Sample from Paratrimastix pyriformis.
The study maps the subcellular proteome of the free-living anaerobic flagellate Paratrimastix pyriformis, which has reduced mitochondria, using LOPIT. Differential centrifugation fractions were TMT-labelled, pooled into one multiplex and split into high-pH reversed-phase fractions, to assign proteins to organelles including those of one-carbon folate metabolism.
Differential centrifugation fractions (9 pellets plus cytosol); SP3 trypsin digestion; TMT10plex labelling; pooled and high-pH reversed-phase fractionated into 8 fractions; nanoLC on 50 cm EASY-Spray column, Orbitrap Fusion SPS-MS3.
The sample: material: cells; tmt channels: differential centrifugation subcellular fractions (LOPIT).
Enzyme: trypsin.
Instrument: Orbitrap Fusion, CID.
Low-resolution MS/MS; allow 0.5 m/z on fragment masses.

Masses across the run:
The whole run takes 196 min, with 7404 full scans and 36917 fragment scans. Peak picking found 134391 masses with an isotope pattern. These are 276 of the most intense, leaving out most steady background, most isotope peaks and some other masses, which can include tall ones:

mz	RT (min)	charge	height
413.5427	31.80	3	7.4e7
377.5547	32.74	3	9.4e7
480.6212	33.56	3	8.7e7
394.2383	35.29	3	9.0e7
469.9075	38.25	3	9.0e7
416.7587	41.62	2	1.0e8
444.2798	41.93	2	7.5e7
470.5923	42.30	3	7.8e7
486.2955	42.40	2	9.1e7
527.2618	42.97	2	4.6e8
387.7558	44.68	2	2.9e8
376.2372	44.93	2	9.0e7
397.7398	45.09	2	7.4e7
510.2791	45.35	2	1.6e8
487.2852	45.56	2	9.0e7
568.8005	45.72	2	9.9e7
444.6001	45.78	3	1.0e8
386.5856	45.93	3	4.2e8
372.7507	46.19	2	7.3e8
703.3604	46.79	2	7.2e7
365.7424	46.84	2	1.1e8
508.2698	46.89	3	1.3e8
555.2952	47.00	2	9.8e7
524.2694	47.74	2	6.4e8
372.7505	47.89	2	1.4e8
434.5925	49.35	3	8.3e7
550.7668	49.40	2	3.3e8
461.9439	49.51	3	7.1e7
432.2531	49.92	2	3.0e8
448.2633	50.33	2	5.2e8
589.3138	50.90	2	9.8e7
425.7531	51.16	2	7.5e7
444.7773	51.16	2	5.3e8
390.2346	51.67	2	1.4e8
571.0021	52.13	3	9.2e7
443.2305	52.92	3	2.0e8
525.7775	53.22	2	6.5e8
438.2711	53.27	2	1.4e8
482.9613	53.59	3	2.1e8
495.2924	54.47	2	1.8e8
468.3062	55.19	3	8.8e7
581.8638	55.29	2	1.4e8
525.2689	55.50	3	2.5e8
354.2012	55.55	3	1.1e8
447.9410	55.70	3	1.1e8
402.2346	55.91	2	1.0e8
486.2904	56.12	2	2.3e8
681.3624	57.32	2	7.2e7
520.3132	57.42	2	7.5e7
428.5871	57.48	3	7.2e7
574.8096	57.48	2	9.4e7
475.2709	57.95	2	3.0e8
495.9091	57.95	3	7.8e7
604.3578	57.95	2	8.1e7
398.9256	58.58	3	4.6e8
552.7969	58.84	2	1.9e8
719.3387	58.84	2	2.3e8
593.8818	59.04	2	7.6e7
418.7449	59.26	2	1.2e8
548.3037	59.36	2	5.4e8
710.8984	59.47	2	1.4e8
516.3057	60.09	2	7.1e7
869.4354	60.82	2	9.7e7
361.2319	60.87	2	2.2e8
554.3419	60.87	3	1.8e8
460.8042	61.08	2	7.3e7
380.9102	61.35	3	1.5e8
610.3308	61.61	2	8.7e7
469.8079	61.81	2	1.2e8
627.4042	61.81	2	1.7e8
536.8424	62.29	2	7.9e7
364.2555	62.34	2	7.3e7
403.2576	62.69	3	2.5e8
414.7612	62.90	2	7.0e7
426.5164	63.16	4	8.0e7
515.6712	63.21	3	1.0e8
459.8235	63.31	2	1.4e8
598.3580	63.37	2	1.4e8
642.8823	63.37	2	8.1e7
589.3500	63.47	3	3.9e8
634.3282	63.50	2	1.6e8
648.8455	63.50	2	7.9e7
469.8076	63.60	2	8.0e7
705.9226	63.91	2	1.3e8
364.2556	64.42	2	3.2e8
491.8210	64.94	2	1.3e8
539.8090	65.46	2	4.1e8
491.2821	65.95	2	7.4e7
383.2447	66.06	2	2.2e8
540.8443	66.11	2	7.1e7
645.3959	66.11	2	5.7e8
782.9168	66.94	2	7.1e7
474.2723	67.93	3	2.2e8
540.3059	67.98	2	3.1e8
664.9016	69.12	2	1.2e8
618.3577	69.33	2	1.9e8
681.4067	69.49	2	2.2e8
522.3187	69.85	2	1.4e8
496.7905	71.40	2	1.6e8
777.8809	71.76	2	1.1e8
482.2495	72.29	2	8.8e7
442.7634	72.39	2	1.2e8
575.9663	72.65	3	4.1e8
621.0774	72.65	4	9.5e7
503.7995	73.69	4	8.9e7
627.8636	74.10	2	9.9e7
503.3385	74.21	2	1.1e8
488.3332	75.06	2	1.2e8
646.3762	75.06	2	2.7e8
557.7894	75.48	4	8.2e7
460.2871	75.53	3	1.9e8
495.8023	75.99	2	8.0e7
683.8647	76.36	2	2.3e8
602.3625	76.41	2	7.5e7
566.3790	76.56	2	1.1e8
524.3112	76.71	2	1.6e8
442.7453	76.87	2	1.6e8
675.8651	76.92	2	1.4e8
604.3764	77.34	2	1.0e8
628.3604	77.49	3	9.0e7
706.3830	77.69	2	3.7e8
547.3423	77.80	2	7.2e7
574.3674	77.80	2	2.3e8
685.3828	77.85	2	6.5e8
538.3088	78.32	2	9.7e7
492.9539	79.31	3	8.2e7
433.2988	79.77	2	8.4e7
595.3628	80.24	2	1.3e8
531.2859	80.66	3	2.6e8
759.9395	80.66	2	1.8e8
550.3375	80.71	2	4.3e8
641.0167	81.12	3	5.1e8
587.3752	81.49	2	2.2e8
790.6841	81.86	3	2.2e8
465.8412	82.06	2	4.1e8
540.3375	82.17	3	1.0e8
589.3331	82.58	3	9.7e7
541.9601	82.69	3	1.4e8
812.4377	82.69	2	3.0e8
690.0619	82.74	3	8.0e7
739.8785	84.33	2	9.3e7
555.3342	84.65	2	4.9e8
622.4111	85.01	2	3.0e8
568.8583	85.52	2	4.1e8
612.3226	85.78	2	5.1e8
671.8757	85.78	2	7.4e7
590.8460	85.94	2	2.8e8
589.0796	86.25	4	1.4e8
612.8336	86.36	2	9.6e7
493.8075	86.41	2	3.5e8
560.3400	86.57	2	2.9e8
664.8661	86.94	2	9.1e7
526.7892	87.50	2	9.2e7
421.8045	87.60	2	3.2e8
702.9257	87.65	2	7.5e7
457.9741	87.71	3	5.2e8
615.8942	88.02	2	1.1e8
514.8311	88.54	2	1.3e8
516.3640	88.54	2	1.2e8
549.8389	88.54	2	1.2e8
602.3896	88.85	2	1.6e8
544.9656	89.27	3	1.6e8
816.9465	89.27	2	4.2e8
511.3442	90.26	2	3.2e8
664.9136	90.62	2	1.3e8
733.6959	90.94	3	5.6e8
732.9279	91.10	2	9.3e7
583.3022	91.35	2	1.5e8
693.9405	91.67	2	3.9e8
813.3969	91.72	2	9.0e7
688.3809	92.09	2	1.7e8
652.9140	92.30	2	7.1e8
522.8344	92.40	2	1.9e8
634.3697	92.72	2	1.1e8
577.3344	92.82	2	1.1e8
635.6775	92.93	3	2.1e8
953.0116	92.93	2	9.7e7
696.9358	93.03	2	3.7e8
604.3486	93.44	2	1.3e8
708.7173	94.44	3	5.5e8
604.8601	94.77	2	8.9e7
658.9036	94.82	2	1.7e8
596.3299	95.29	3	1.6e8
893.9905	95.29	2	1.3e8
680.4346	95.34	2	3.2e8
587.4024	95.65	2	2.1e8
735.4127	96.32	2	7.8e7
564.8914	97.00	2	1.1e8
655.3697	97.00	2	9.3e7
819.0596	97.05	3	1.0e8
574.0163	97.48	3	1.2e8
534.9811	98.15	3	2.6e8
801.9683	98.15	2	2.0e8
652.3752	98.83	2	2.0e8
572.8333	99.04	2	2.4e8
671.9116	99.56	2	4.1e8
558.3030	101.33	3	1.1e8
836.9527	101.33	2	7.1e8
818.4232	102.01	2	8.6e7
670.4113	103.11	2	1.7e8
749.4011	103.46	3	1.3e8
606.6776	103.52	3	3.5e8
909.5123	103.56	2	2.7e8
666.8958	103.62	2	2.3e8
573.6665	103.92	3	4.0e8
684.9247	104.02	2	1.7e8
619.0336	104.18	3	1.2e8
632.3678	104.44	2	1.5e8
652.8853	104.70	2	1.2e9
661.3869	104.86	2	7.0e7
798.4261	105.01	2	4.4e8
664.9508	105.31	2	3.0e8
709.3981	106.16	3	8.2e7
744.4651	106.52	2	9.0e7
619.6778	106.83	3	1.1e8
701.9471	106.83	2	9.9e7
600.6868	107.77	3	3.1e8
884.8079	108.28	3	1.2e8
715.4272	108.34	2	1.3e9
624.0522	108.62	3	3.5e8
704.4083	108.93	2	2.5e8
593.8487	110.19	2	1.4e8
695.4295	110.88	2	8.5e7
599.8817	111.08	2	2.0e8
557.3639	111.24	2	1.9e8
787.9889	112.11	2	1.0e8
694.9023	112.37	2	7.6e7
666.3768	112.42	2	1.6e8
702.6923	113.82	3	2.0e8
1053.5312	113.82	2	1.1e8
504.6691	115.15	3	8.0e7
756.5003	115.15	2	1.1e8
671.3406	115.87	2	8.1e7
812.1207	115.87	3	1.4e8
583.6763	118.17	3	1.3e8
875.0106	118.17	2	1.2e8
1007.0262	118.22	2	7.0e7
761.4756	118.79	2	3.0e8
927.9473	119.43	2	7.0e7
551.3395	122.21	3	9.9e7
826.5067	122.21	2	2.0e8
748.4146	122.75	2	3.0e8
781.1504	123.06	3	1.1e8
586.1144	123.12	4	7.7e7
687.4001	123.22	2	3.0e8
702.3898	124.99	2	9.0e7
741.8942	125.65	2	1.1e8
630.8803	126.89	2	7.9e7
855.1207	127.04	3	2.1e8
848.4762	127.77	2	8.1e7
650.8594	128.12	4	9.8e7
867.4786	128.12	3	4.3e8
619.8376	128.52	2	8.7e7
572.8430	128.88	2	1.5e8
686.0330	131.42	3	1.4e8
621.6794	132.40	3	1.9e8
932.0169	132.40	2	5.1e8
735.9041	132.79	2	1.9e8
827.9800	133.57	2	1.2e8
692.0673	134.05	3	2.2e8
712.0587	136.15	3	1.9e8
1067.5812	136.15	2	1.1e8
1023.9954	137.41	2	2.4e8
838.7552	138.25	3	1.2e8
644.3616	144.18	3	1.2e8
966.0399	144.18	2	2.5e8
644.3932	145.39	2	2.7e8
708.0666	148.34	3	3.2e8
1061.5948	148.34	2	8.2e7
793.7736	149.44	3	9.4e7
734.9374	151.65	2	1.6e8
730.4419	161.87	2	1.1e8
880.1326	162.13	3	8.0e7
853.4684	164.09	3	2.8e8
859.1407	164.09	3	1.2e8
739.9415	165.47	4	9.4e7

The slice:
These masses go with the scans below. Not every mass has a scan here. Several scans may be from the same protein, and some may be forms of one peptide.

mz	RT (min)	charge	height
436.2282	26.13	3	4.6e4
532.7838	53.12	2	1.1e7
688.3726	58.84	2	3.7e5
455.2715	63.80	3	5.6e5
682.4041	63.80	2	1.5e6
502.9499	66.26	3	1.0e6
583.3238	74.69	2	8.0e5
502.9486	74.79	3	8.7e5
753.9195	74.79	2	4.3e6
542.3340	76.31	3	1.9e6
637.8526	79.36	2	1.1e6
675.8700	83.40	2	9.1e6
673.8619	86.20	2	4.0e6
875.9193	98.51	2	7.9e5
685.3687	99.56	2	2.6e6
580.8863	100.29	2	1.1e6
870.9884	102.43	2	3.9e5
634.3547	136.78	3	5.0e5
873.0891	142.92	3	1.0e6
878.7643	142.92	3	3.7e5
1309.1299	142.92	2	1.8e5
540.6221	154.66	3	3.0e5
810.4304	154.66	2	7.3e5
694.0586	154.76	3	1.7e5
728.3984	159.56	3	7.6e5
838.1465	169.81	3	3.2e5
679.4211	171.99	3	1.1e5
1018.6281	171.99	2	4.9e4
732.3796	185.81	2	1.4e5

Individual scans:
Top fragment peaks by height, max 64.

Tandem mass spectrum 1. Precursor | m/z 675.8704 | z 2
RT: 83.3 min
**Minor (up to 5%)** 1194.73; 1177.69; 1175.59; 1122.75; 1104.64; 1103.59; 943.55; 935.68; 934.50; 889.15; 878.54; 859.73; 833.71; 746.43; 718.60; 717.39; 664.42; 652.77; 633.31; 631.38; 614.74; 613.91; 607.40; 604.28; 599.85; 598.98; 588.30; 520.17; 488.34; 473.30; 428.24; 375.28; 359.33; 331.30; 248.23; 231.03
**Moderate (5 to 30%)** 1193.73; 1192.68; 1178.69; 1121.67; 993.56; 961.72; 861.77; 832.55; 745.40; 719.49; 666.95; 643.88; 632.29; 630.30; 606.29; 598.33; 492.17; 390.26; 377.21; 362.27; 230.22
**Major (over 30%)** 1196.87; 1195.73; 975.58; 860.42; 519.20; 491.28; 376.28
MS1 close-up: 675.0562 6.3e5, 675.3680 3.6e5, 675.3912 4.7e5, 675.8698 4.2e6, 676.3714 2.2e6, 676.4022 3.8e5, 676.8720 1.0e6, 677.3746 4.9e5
Assignments:
b5 860.42
b6 975.58
y1 376.28
y2 or a2 491.28
b2 519.20
y5 832.55
b3 632.29
precursor-H2O++ 666.95
y3 606.29
y4 719.49
b4 745.40
y6 961.72
b1 390.26
a1 362.27
y1 isotope 377.21
y6-H2O 943.55
a3 604.28
y2-H2O 473.30
y1-NH3 359.33
b2 isotope 520.17
b3 isotope 633.31
y3-H2O 588.30
y5 isotope 833.71
y3 isotope 607.40
b4 isotope 746.43
Interpretation: [+229.1629]-C[+57.0215]ELLDDK[+229.1629], confident, 99%

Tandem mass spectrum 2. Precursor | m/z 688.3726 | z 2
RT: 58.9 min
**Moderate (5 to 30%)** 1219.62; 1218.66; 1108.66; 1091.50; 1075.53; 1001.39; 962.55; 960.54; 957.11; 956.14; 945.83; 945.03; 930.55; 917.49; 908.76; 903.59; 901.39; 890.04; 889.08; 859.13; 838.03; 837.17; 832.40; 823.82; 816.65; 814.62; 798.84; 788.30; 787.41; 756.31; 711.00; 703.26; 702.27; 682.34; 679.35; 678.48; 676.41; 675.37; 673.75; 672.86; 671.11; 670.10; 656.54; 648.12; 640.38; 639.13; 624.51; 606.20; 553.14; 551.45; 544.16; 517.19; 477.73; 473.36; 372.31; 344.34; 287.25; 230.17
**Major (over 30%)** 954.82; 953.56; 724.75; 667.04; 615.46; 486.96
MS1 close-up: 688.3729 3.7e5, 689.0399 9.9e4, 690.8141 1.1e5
Assignments:
precursor-H2O++ 679.35
y8 832.40
y7 703.26
y5 517.19
b3 473.36
b4 544.16
a6 702.27
y9 903.59
y11 1075.53
b8 930.55
b2 372.31
b9 1001.39
a2 344.34
Interpretation: [+229.1629]-AATAEGEAASLR, probable, 90%

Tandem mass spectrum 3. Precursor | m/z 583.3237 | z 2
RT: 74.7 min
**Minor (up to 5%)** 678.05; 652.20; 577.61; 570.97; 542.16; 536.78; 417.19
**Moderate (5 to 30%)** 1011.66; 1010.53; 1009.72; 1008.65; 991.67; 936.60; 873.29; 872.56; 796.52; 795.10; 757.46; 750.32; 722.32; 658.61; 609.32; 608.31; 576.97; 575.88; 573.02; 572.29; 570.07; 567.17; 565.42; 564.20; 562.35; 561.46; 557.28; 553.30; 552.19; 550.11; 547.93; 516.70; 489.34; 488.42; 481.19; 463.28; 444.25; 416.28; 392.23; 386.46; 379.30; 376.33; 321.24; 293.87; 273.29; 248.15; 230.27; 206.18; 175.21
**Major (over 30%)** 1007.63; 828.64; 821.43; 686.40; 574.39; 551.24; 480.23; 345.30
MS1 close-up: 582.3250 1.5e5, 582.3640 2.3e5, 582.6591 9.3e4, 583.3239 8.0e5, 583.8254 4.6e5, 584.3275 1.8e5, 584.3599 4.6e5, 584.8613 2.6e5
Assignments:
precursor-H2O++ 574.39
b4 686.40
b6 828.64
y4 480.23
y7 821.43
b1 345.30
b5 757.46
b3 557.28
y6 722.32
b7 991.67
b2 444.25
y2-NH3 321.24
a2 416.28
y1 175.21
y4-NH3 463.28
y5 609.32
y4 isotope 481.19
y3-NH3 392.23
Interpretation: [+229.1629]-DVIEAAYR, confident, 99%

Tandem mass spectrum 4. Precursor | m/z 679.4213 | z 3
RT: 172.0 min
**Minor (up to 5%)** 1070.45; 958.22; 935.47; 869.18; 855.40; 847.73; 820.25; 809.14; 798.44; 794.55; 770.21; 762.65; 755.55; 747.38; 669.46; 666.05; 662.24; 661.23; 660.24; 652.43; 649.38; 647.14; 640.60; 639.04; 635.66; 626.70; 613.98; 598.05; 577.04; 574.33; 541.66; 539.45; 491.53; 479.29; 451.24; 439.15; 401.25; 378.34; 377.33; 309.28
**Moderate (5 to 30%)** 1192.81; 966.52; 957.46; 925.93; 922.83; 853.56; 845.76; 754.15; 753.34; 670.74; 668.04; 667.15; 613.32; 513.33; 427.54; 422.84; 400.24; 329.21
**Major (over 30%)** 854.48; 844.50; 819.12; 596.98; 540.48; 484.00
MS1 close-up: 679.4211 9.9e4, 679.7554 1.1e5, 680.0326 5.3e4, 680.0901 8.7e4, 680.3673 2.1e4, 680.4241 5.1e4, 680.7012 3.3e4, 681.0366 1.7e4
Assignments:
b9++ 540.48
y8 844.50
b10++ 596.98
b8++ 484.00
b15++ 854.48
b14++ 819.12
y4 400.24
y3 329.21
b13-H2O++ 753.34
b15-H2O++ 845.76
y9 957.46
b10 1192.81
y8++ 422.84
y5 513.33
b7 853.56
y4 isotope 401.25
y9++ 479.29
y7 747.38
Interpretation: [+229.1629]-LVGPSAVILLPSFLAPGR, confident, 99%

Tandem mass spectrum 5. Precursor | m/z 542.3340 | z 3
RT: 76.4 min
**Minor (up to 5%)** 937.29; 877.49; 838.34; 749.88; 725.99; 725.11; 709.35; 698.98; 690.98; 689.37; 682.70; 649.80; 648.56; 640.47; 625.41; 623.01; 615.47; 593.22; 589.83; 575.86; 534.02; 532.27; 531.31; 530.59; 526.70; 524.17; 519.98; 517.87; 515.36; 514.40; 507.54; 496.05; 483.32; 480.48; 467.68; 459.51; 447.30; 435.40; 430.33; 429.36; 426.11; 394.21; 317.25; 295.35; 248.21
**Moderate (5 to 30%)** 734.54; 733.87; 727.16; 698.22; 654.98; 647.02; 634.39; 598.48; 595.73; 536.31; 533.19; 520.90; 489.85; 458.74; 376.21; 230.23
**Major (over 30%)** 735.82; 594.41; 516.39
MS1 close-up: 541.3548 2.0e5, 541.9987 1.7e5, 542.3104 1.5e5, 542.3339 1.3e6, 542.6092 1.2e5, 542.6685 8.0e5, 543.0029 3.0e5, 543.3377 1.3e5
Assignments:
b5++ 516.39
y3 594.41
precursor-H2O+++ 536.31
b4++ 458.74
y1 376.21
y6++ 598.48
y7++ 654.98
b7++ 625.41
y2 447.30
y4 709.35
y2-H2O 429.36
Interpretation: [+229.1629]-SIK[+229.1629]EDFAK[+229.1629], confident, 99%

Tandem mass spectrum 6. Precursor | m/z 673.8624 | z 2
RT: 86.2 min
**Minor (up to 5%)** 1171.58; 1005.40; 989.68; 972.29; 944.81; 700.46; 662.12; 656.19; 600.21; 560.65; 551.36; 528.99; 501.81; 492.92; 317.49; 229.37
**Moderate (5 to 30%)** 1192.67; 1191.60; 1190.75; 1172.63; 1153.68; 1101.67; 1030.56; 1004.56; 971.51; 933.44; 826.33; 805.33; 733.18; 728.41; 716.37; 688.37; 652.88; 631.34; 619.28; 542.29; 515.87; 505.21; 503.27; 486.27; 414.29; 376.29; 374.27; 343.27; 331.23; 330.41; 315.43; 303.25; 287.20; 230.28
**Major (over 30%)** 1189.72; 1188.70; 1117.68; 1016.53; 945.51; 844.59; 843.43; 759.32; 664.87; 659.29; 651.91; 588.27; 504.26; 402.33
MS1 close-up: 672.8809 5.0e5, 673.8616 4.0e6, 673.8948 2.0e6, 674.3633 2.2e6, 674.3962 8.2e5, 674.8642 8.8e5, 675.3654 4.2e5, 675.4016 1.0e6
Assignments:
precursor-H2O++ 664.87
y9 1016.53
y8 945.51
y7 759.32
b3 588.27
b2 402.33
b4 659.29
b9 1172.63
y6 688.37
b8 1101.67
b1 331.23
b7 1030.56
y4 503.27
y4-NH3 486.27
a1 303.25
b5 716.37
a2 374.27
Interpretation: [+229.1629]-TAWAGQWAAR, confident, 99%

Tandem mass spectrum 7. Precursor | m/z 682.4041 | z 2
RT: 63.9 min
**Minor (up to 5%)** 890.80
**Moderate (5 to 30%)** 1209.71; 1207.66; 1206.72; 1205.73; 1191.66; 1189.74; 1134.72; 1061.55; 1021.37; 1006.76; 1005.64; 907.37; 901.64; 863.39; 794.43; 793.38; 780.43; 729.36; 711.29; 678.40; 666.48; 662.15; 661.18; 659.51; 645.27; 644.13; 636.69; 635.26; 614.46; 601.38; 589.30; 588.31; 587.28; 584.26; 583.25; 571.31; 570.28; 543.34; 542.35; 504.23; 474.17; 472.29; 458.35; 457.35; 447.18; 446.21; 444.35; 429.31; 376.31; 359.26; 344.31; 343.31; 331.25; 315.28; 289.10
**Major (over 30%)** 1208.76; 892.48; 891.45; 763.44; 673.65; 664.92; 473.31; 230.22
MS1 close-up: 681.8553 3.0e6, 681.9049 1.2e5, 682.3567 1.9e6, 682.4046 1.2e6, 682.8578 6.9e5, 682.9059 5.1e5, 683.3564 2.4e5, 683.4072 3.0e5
Assignments:
precursor-H2O++ 673.65
y2 473.31
b5 891.45
y5 892.48
b4 763.44
b3 635.26
b1 or y1-NH3 359.26
b2 472.29
y6 1005.64
y1 376.31
y3-NH3 584.26
y3 601.38
a1 331.25
a2 444.35
y2 isotope 474.17
y4 729.36
y6 isotope 1006.76
Interpretation: [+229.1629]-EIYQQPK[+229.1629], confident, 99%

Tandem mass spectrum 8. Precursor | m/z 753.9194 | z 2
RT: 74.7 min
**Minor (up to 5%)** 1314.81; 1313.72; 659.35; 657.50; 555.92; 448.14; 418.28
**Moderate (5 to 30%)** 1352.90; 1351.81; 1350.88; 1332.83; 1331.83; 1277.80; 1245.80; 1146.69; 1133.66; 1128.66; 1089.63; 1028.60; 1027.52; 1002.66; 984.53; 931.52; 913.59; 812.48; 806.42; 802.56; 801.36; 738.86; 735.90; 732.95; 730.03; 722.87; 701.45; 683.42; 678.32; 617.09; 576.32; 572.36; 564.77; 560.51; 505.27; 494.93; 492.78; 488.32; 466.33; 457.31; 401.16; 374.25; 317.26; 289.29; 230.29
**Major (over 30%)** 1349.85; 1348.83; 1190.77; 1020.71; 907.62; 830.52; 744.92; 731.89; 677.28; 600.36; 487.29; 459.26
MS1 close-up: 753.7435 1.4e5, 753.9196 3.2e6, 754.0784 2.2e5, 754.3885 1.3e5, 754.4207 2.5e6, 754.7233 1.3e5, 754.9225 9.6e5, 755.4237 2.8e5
Assignments:
precursor-H2O++ 744.92
y10 1020.71
y9 907.62
b3 487.29
b4 600.36
y7 677.28
b6 830.52
y12 1190.77
a3 459.26
b2 374.25
b5 701.45
b8 1002.66
y8 806.42
b11 1245.80
b7 931.52
b1 317.26
b9 1089.63
b10 1146.69
b12 1332.83
y6 576.32
y11 1133.66
a6 802.56
b6-H2O 812.48
b8-H2O 984.53
a4 572.36
y5 505.27
b7-H2O 913.59
b10-H2O 1128.66
b5-H2O 683.42
a1 289.29
y7 isotope 678.32
y4-NH3 401.16
y7-H2O 659.35
y4 418.28
Interpretation: [+229.1629]-SGIITETASGVSR, confident, 99%

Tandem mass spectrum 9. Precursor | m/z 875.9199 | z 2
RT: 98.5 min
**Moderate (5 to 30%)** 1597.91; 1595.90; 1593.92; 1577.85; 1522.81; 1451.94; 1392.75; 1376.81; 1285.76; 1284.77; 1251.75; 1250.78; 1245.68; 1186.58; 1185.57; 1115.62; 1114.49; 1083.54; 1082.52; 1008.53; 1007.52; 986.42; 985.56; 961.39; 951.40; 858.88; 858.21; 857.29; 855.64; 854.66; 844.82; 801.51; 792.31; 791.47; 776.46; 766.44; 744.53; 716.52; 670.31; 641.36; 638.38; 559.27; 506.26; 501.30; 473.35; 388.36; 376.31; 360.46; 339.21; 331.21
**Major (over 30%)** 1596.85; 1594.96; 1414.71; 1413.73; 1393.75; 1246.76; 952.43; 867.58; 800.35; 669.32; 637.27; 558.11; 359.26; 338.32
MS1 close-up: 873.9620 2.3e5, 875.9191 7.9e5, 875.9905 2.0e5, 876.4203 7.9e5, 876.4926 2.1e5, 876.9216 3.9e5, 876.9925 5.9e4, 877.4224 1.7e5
Assignments:
y2 338.32
b3 669.32
b10 1413.73
b1 359.26
y5 637.27
b4 800.35
y9 1082.52
b7 1114.49
b2 506.26
y8 951.40
b3 isotope 670.31
b8 1185.57
y11 1392.75
y10 1245.68
a3 641.36
y5 isotope 638.38
b5 857.29
a1 331.21
b6 985.56
y6 766.44
b1 isotope 360.46
Interpretation: [+229.1629]-EFYMGQEAVEYR, confident, 99%

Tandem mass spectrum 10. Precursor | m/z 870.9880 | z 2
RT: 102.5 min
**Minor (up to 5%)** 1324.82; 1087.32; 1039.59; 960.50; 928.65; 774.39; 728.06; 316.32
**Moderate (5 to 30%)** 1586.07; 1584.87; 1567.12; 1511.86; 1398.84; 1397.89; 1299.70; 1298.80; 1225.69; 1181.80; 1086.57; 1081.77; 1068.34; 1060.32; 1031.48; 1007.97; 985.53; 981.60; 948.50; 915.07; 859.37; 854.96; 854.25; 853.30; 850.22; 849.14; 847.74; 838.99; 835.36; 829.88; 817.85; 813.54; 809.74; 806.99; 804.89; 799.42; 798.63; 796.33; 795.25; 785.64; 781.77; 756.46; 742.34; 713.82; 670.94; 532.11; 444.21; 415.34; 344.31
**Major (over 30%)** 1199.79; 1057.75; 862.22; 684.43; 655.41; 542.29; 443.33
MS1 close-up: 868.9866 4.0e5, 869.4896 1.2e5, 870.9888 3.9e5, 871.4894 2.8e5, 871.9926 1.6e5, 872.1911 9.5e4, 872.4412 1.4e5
Assignments:
y6 684.43
b3 542.29
b8 1057.75
y11 1199.79
b4 655.41
b2 443.33
precursor-H2O++ 862.22
b1 344.31
y12 1298.80
y10 1086.57
b6-H2O or y8-NH3 853.30
a2 415.34
b5 756.46
y9 985.53
y13 1397.89
y7-NH3 796.33
b2 isotope 444.21
y7 813.54
b10 1225.69
y11-H2O 1181.80
y12 isotope 1299.70
y13 isotope 1398.84
a1 316.32
b8-H2O 1039.59
b7 928.65
b11 1324.82
Interpretation: [+229.1629]-NVVLTDGEPAVLER, confident, 99%

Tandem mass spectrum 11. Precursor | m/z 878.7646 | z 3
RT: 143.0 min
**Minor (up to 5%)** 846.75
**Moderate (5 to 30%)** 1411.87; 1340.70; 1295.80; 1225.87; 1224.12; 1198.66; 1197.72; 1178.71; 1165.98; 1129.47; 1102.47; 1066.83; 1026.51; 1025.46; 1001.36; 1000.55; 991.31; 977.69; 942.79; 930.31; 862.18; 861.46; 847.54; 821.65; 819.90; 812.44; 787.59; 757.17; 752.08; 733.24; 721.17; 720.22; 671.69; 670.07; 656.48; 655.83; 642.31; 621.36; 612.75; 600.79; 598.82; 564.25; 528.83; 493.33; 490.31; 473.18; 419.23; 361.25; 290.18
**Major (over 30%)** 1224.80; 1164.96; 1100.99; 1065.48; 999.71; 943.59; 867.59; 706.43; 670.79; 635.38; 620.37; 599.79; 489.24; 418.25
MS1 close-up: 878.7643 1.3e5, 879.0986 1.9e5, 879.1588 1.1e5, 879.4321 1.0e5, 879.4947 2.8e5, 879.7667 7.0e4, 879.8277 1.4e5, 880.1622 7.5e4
Assignments:
b16++ 999.71
y4 418.25
y5 489.24
b11++ 720.22
b15++ 942.79
y8-NH3 861.46
y2 290.18
y5 isotope 490.31
b10++ 655.83
b4 642.31
b13-H2O++ 812.44
y4 isotope 419.23
b13++ 821.65
b9 1197.72
y3 361.25
b9 isotope 1198.66
Interpretation: [+229.1629]-GLEIDPDLDIEDSNEIM[+15.9949]AGADR at M+1, likely, 70%

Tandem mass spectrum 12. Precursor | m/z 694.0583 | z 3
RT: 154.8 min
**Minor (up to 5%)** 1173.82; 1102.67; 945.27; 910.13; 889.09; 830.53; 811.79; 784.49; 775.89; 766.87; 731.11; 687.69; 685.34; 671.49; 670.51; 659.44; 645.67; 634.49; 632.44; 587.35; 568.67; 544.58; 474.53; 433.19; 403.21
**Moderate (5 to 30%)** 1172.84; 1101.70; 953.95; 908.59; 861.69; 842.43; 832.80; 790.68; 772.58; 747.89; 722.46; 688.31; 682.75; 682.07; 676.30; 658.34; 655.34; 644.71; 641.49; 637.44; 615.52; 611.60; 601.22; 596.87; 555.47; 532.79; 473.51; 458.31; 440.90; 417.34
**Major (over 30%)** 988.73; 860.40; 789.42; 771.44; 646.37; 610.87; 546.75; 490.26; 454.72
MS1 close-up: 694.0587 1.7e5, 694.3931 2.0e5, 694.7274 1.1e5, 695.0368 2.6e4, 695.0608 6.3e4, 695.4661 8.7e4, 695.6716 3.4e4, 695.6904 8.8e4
Assignments:
b7++ 490.26
b6++ 454.72
b8++ 546.75
b10++ 646.37
b5 771.44
y8 860.40
y9 988.73
b9++ 610.87
y7 789.42
y10 1101.70
b4 658.34
y11 1172.84
b16++ 953.95
y5 601.22
b2 458.31
y12++ 655.34
b5 isotope 772.58
b6 908.59
y3 417.34
b3 587.35
y11 isotope 1173.82
b4 isotope 659.44
b15++ 889.09
y10 isotope 1102.67
b13++ 775.89
Interpretation: [+229.1629]-IDEALHALQATSALLER, confident, 99%

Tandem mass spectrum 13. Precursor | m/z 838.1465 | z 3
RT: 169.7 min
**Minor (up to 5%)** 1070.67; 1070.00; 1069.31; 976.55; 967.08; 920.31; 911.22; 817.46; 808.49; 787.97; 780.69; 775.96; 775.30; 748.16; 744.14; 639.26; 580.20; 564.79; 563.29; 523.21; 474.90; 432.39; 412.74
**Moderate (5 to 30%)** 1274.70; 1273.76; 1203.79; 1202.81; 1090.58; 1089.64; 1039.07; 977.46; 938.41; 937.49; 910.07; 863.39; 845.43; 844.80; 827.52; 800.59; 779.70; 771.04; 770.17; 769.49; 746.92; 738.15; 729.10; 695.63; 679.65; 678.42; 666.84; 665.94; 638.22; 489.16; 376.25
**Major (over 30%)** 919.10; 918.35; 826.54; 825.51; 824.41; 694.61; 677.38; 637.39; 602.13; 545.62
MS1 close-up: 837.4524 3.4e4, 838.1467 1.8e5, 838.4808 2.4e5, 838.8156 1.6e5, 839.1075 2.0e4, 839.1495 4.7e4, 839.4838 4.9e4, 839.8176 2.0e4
Assignments:
y5 824.41
b11++ 694.61
y4 677.38
b9++ 637.39
b8++ 602.13
b7++ 545.62
b15++ 918.35
b13-H2O++ 779.70
y4 isotope 678.42
b10++ 665.94
b7 1089.64
b5-H2O or b14++ 845.43
b8 1202.81
b9 1273.76
b12-H2O++ 729.10
b9 isotope 1274.70
y1 376.25
b12++ 738.15
y6 937.49
b8 isotope 1203.79
b5 863.39
b6 976.55
b18++ 1069.31
b16++ 967.08
Interpretation: [+229.1629]-DLYQNLILAGGSTIFPGFK[+229.1629], confident, 99%

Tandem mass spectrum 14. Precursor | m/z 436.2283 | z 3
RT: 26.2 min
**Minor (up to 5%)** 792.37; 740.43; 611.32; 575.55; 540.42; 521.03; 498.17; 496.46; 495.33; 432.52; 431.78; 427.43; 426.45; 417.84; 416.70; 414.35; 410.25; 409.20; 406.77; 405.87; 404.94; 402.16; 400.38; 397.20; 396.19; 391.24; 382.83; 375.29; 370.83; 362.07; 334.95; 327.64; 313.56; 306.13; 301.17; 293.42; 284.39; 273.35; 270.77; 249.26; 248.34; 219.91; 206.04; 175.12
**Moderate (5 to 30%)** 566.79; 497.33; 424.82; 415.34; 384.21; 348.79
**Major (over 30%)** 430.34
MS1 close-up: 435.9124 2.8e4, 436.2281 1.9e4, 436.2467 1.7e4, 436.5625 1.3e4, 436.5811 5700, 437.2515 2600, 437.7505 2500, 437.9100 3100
Assignments:
precursor-H2O+++ 430.34
b5++ 384.21
b4++ 348.79
b8++ 566.79
y4 540.42
y3-H2O 409.20
Interpretation: [+229.1629]-AHEEALHDR, confident, 99%

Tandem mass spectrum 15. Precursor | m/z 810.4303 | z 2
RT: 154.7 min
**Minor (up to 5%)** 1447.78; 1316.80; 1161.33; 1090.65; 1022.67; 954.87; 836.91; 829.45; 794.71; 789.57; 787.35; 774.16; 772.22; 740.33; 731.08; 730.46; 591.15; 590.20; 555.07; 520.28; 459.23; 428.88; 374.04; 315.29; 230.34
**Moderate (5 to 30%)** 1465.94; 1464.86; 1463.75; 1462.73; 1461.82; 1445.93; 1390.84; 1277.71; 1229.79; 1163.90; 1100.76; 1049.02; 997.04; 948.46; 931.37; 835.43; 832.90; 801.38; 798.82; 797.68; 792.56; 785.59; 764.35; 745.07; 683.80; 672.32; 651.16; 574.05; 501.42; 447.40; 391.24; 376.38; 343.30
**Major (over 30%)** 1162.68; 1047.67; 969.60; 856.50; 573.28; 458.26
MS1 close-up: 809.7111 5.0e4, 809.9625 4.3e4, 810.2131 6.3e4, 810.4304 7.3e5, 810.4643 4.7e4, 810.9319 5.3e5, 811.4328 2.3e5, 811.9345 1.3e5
Assignments:
y9 1047.67
b3 573.28
y10 1162.68
b6 856.50
b2 458.26
b7 969.60
precursor-H2O++ 801.38
b5 785.59
b9 1229.79
y11 1277.71
b4 672.32
y8 948.46
b8 1100.76
y3 391.24
y7 835.43
b11 1445.93
y6 764.35
b1 343.30
y8-NH3 931.37
y5 651.16
a1 315.29
b2 isotope 459.23
b10 1316.80
y4 520.28
Interpretation: [+229.1629]-LDDVLALMESER, confident, 99%

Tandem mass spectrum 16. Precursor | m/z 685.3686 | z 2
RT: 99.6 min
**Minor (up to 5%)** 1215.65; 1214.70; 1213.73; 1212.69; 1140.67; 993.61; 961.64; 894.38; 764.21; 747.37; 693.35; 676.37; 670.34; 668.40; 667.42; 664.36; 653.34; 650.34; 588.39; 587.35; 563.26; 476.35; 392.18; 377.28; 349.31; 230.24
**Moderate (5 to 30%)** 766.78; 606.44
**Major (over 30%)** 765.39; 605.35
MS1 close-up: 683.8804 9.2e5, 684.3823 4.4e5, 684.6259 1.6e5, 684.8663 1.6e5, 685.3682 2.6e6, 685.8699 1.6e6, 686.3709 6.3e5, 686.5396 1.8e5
Assignments:
y5 605.35
b5 765.39
y5 isotope 606.44
b1 377.28
b2 476.35
y9 993.61
precursor-H2O++ 676.37
y8 894.38
b7 961.64
b5-H2O 747.37
y5-H2O 587.35
b4 650.34
Interpretation: [+229.1629]-FVSSDPVSFR, confident, 99%

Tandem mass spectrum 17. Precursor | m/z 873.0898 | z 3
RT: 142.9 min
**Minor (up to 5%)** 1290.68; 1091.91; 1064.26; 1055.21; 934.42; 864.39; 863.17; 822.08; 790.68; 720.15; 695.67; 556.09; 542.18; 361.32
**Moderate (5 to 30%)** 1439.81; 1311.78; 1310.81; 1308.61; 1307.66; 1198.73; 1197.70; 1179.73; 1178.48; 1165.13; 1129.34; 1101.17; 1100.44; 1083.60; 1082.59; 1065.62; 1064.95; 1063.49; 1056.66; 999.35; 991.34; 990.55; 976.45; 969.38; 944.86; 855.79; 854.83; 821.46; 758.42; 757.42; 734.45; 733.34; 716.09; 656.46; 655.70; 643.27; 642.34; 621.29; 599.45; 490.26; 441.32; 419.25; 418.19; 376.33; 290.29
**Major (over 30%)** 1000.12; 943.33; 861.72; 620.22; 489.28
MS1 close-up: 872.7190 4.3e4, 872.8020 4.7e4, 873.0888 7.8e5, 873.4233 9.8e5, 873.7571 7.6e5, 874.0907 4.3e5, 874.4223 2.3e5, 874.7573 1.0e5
Assignments:
b15++ 943.33
y6 620.22
y5 489.28
y4 418.19
b5 757.42
y7 733.34
b4 642.34
b9 1197.70
y6 isotope 621.29
b9 isotope 1198.73
b16++ 999.35
b8 1082.59
b17++ 1064.95
b10 1310.81
b5 isotope 758.42
y12 1307.66
y7 isotope 734.45
y5 isotope 490.26
b18++ or y20-H2O++ 1100.44
b7 969.38
y12 isotope 1308.61
y11 1178.48
b10 isotope 1311.78
b16-H2O++ 990.55
y4 isotope 419.25
b13++ 821.46
b8 isotope 1083.60
y9 976.45
b4 isotope 643.27
y10 1063.49
b11 1439.81
Interpretation: [+229.1629]-GLEIDPDLDIEDSNEIMAGADR, confident, 99%

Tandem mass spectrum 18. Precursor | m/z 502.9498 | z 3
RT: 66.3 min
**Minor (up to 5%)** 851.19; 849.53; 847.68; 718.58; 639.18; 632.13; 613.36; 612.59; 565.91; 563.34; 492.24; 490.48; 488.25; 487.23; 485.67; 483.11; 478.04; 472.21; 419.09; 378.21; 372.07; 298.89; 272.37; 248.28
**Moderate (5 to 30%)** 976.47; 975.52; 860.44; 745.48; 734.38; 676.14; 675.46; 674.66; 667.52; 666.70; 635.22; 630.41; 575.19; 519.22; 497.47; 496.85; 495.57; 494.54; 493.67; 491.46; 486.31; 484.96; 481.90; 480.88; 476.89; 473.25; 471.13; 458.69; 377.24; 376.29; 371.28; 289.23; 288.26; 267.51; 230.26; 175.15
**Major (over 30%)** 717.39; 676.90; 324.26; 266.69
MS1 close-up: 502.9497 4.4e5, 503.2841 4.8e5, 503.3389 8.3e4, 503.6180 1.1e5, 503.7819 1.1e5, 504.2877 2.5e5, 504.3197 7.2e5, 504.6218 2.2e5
Relative to scan 1, this peptide measures about 156.10 Da heavier. Shared peaks include that scan's b2, b4, b5 and b6.
Assignments:
y2++ 266.69
y3++ 324.26
b6 975.52
a2 491.46
b5 860.44
y3-NH3 630.41
y1 175.15
b2 519.22
b6 isotope 976.47
b4 745.48
Interpretation: [+229.1629]-C[+57.0215]ELLDDK[+229.1629]R, confident, 99%

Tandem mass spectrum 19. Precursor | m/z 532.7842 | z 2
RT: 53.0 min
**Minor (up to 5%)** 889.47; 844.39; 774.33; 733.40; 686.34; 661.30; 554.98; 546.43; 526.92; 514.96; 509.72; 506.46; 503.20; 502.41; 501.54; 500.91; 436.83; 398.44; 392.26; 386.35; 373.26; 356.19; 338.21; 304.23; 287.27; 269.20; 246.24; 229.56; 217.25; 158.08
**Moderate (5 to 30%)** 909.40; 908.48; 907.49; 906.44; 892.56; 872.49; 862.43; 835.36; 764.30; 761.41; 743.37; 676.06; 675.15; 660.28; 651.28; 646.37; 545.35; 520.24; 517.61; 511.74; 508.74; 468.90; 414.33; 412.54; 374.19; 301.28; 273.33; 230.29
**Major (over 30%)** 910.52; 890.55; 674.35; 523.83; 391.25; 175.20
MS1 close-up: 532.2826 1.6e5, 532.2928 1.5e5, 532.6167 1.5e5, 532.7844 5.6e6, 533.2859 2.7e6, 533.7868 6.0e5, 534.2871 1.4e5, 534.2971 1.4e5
Against scan 15, this peptide measures about 555.29 Da lighter. The peaks in common include that scan's y3, y4, y5 and y6. Moved by the same mass: that scan's b6 to 301.28 (b1 here), b7 to 414.33 (b2 here), b8 to 545.35 (b3 here), b9 to 674.35 (b4 here), b10 to 761.41 (b5 here).
Assignments:
b4 674.35
b6 890.55
y3 391.25
precursor-H2O++ 523.83
y1 175.20
b5 761.41
b2 414.33
b3 545.35
y6 764.30
b1 301.28
y5 651.28
b6-H2O 872.49
a6 862.43
a4 646.37
b5-H2O 743.37
a1 273.33
y4 520.24
b4 isotope 675.15
y1-NH3 158.08
a2 386.35
y2 304.23
y3-H2O 373.26
y3 isotope 392.26
a5 733.40
b3 isotope 546.43
Interpretation: [+229.1629]-ALMESER, confident, 99%

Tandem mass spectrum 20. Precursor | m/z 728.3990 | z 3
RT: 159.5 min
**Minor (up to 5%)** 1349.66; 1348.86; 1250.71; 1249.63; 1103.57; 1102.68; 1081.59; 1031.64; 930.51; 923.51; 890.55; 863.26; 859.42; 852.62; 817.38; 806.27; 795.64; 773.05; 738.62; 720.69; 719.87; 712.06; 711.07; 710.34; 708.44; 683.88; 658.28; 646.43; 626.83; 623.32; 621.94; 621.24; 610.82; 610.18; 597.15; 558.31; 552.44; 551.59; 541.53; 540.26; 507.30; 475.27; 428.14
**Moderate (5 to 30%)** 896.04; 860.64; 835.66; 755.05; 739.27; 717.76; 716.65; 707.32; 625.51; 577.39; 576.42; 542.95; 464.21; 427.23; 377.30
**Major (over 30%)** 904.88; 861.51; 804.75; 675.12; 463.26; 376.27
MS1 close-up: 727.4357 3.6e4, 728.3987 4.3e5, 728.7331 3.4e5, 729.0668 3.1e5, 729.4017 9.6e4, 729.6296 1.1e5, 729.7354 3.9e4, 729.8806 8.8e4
Assignments:
b12++ 804.75
b14++ 904.88
y1 376.27
y2 463.26
b10++ 675.12
b4 716.65
b9++ 625.51
b8-H2O++ 542.95
y3 576.42
y4 707.32
y2 isotope 464.21
b4 isotope 717.76
y5 835.66
y1 isotope 377.30
y3 isotope 577.39
y4 isotope 708.44
b8 1102.68
b6 930.51
b7 1031.64
b9 1249.63
b5 817.38
b9 isotope 1250.71
y3-H2O 558.31
y10++ 683.88
y7++ 541.53
b8 isotope 1103.57
y7 1081.59
Interpretation: [+229.1629]-QENDTLTAFVQMLSK[+229.1629], confident, 99%

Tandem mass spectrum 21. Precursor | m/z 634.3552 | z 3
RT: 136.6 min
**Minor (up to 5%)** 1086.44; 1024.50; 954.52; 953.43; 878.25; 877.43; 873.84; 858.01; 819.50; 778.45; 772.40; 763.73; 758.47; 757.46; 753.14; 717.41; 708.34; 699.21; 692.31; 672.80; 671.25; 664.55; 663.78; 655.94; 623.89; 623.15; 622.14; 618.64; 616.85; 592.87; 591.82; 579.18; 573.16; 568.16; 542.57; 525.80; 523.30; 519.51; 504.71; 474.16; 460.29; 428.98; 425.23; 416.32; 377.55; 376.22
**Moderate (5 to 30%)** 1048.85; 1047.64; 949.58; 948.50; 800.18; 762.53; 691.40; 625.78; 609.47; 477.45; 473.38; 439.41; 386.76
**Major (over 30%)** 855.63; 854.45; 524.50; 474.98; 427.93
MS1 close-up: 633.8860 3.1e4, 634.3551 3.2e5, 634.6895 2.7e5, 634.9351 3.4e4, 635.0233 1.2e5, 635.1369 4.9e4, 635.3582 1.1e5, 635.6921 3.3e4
Assignments:
b7++ 524.50
b6++ 474.98
y8++ 427.93
y8 854.45
b5++ 439.41
b6 948.50
b7 1047.64
b6 isotope 949.58
b4 691.40
y9++ 477.45
y7 757.46
y4 460.29
b4 isotope 692.31
Interpretation: [+229.1629]-GQYLWAVPPSLGIDR, confident, 99%

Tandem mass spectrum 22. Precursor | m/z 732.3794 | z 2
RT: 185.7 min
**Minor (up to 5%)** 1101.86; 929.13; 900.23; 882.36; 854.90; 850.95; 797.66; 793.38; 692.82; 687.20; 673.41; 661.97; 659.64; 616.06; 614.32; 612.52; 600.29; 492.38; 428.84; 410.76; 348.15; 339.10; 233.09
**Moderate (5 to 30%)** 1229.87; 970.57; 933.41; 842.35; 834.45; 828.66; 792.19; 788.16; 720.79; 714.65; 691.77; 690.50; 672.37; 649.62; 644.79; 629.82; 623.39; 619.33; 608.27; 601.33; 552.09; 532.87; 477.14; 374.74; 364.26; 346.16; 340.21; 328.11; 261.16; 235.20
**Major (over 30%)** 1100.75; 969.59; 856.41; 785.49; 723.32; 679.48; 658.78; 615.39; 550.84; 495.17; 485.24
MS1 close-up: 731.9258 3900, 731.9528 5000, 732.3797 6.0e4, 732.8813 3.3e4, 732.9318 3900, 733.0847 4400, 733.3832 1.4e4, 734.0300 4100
Against scan 15, this peptide measures about 156.10 Da lighter. The peaks in common include that scan's b4, b5, b6, b7, b8 and b9. Shifted by that mass: scan 15's y3 to 235.20 (y2 here), y4 to 364.26 (y3 here), y5 to 495.17 (y4 here), y6 to 608.27 (y5 here), y7 to 679.48 (y6 here).
Assignments:
b7 969.59
y4 495.17
precursor-H2O++ 723.32
b8 1100.75
y6 679.48
b6 856.41
b5 785.49
b9 1229.87
b7 isotope 970.57
y5 608.27
b4 672.37
y3-H2O 346.16
y7 792.19
y3 364.26
a6 828.66
y2 235.20
y4-H2O 477.14
b4 isotope 673.41
y7 isotope 793.38
b8 isotope 1101.86
Interpretation: [+229.1629]-LDDVLALMESE, confident, 99%

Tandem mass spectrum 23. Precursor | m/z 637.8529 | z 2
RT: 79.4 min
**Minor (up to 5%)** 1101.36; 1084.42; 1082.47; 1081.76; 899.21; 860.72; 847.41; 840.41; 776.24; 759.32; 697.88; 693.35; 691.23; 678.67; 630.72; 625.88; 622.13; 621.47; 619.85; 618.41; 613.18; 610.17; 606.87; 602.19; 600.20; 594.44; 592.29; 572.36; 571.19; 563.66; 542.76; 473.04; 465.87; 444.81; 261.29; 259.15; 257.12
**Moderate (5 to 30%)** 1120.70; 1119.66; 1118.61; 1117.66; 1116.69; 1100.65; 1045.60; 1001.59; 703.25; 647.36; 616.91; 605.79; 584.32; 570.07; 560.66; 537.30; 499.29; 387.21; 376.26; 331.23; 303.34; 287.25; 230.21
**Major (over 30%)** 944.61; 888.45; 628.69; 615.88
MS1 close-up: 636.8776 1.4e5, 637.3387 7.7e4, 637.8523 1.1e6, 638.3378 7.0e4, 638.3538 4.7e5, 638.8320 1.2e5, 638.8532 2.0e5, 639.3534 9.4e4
Assignments:
y8 944.61
precursor-H2O++ 628.69
b6 888.45
b1 331.23
y5 647.36
y3 387.21
b7 1001.59
b8 1100.65
a1 303.34
y7 847.41
y2-NH3 257.12
Interpretation: [+229.1629]-TPAEMEIVR, confident, 99%

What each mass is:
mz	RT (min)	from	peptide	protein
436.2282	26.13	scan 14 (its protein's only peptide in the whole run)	[+229.1629]-AHEEALHDR	Dynein light chain roadblock-type (A0ABQ8UPR4) (rests on one peptide)
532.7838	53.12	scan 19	[+229.1629]-ALMESER	40S ribosomal protein S28 (A0ABQ8UGA9)
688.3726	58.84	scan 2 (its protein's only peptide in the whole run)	[+229.1629]-AATAEGEAASLR	Kinesin-II 95 kDa subunit (A0ABQ8UVK7) (rests on one peptide)
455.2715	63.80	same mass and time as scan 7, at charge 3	[+229.1629]-EIYQQPK[+229.1629]	glutamine--fructose-6-phosphate transaminase (isomerizing) (A0ABQ8UDD4)
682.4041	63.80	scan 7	[+229.1629]-EIYQQPK[+229.1629]	glutamine--fructose-6-phosphate transaminase (isomerizing) (A0ABQ8UDD4)
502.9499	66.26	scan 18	[+229.1629]-C[+57.0215]ELLDDK[+229.1629]R	40S ribosomal protein S28 (A0ABQ8UGA9)
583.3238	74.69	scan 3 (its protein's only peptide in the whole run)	[+229.1629]-DVIEAAYR	Calcineurin-like phosphoesterase domain-containing protein (A0ABQ8UIX6) (rests on one peptide)
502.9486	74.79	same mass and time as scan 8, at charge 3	[+229.1629]-SGIITETASGVSR	CUB domain-containing protein (A0ABQ8UVL7)
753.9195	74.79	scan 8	[+229.1629]-SGIITETASGVSR	CUB domain-containing protein (A0ABQ8UVL7)
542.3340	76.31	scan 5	[+229.1629]-SIK[+229.1629]EDFAK[+229.1629]	UPF0769 protein C21orf59 (A0ABQ8UFH2)
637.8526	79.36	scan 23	[+229.1629]-TPAEMEIVR	Actin (A0ABQ8UWP3)
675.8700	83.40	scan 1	[+229.1629]-C[+57.0215]ELLDDK[+229.1629]	40S ribosomal protein S28 (A0ABQ8UGA9)
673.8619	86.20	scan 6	[+229.1629]-TAWAGQWAAR	CUB domain-containing protein (A0ABQ8UVL7)
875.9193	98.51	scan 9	[+229.1629]-EFYMGQEAVEYR	Actin (A0ABQ8UWP3)
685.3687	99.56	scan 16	[+229.1629]-FVSSDPVSFR	glutamine--fructose-6-phosphate transaminase (isomerizing) (A0ABQ8UDD4)
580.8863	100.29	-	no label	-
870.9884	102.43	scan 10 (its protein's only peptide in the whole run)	[+229.1629]-NVVLTDGEPAVLER	Uncharacterized protein (A0ABQ8UX55) (rests on one peptide)
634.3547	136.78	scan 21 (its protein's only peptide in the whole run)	[+229.1629]-GQYLWAVPPSLGIDR	Oxidoreductase (A0ABQ8URJ6) (rests on one peptide)
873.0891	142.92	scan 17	[+229.1629]-GLEIDPDLDIEDSNEIMAGADR	UPF0769 protein C21orf59 (A0ABQ8UFH2)
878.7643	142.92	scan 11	[+229.1629]-GLEIDPDLDIEDSNEIM[+15.9949]AGADR at M+1 (uncertain)	UPF0769 protein C21orf59 (A0ABQ8UFH2), if the peptide is right
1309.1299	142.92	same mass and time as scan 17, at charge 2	[+229.1629]-GLEIDPDLDIEDSNEIMAGADR	UPF0769 protein C21orf59 (A0ABQ8UFH2)
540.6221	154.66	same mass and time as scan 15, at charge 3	[+229.1629]-LDDVLALMESER	40S ribosomal protein S28 (A0ABQ8UGA9)
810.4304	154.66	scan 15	[+229.1629]-LDDVLALMESER	40S ribosomal protein S28 (A0ABQ8UGA9)
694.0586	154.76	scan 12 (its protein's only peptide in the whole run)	[+229.1629]-IDEALHALQATSALLER	Thioredoxin domain-containing protein (A0ABQ8UH04) (rests on one peptide)
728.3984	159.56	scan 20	[+229.1629]-QENDTLTAFVQMLSK[+229.1629]	glutamine--fructose-6-phosphate transaminase (isomerizing) (A0ABQ8UDD4)
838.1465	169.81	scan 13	[+229.1629]-DLYQNLILAGGSTIFPGFK[+229.1629]	Actin (A0ABQ8UWP3)
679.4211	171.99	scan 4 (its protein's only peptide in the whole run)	[+229.1629]-LVGPSAVILLPSFLAPGR	Uncharacterized protein (A0ABQ8U839) (rests on one peptide)
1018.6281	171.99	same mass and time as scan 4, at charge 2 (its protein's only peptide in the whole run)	[+229.1629]-LVGPSAVILLPSFLAPGR	Uncharacterized protein (A0ABQ8U839) (rests on one peptide)
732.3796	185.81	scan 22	[+229.1629]-LDDVLALMESE	40S ribosomal protein S28 (A0ABQ8UGA9)

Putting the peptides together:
- Scans 1, 15, 18, 19 and 22: 5 peptides of 40S ribosomal protein S28 (PAPYR_5970, A0ABQ8UGA9). These scans cover residues 36-43 and 55-66 of its 72 residues.
- Scans 5 and 17: 2 peptides of UPF0769 protein C21orf59 (PAPYR_7799, A0ABQ8UFH2). These scans cover residues 119-148 of its 657 residues. Scan 11 may belong here too.
- Scans 6 and 8: 2 peptides of CUB domain-containing protein (PAPYR_1095, A0ABQ8UVL7). These scans cover residues 36-48 and 699-708 of its 829 residues.
- Scans 7, 16 and 20: 3 peptides of glutamine--fructose-6-phosphate transaminase (isomerizing) (PAPYR_7216, A0ABQ8UDD4). These scans cover residues 147-161, 197-206 and 277-283 of its 625 residues.
- Scans 9, 13 and 23: 3 peptides of Actin (PAPYR_2208, A0ABQ8UWP3). These scans cover residues 56-67, 210-218 and 300-318 of its 383 residues.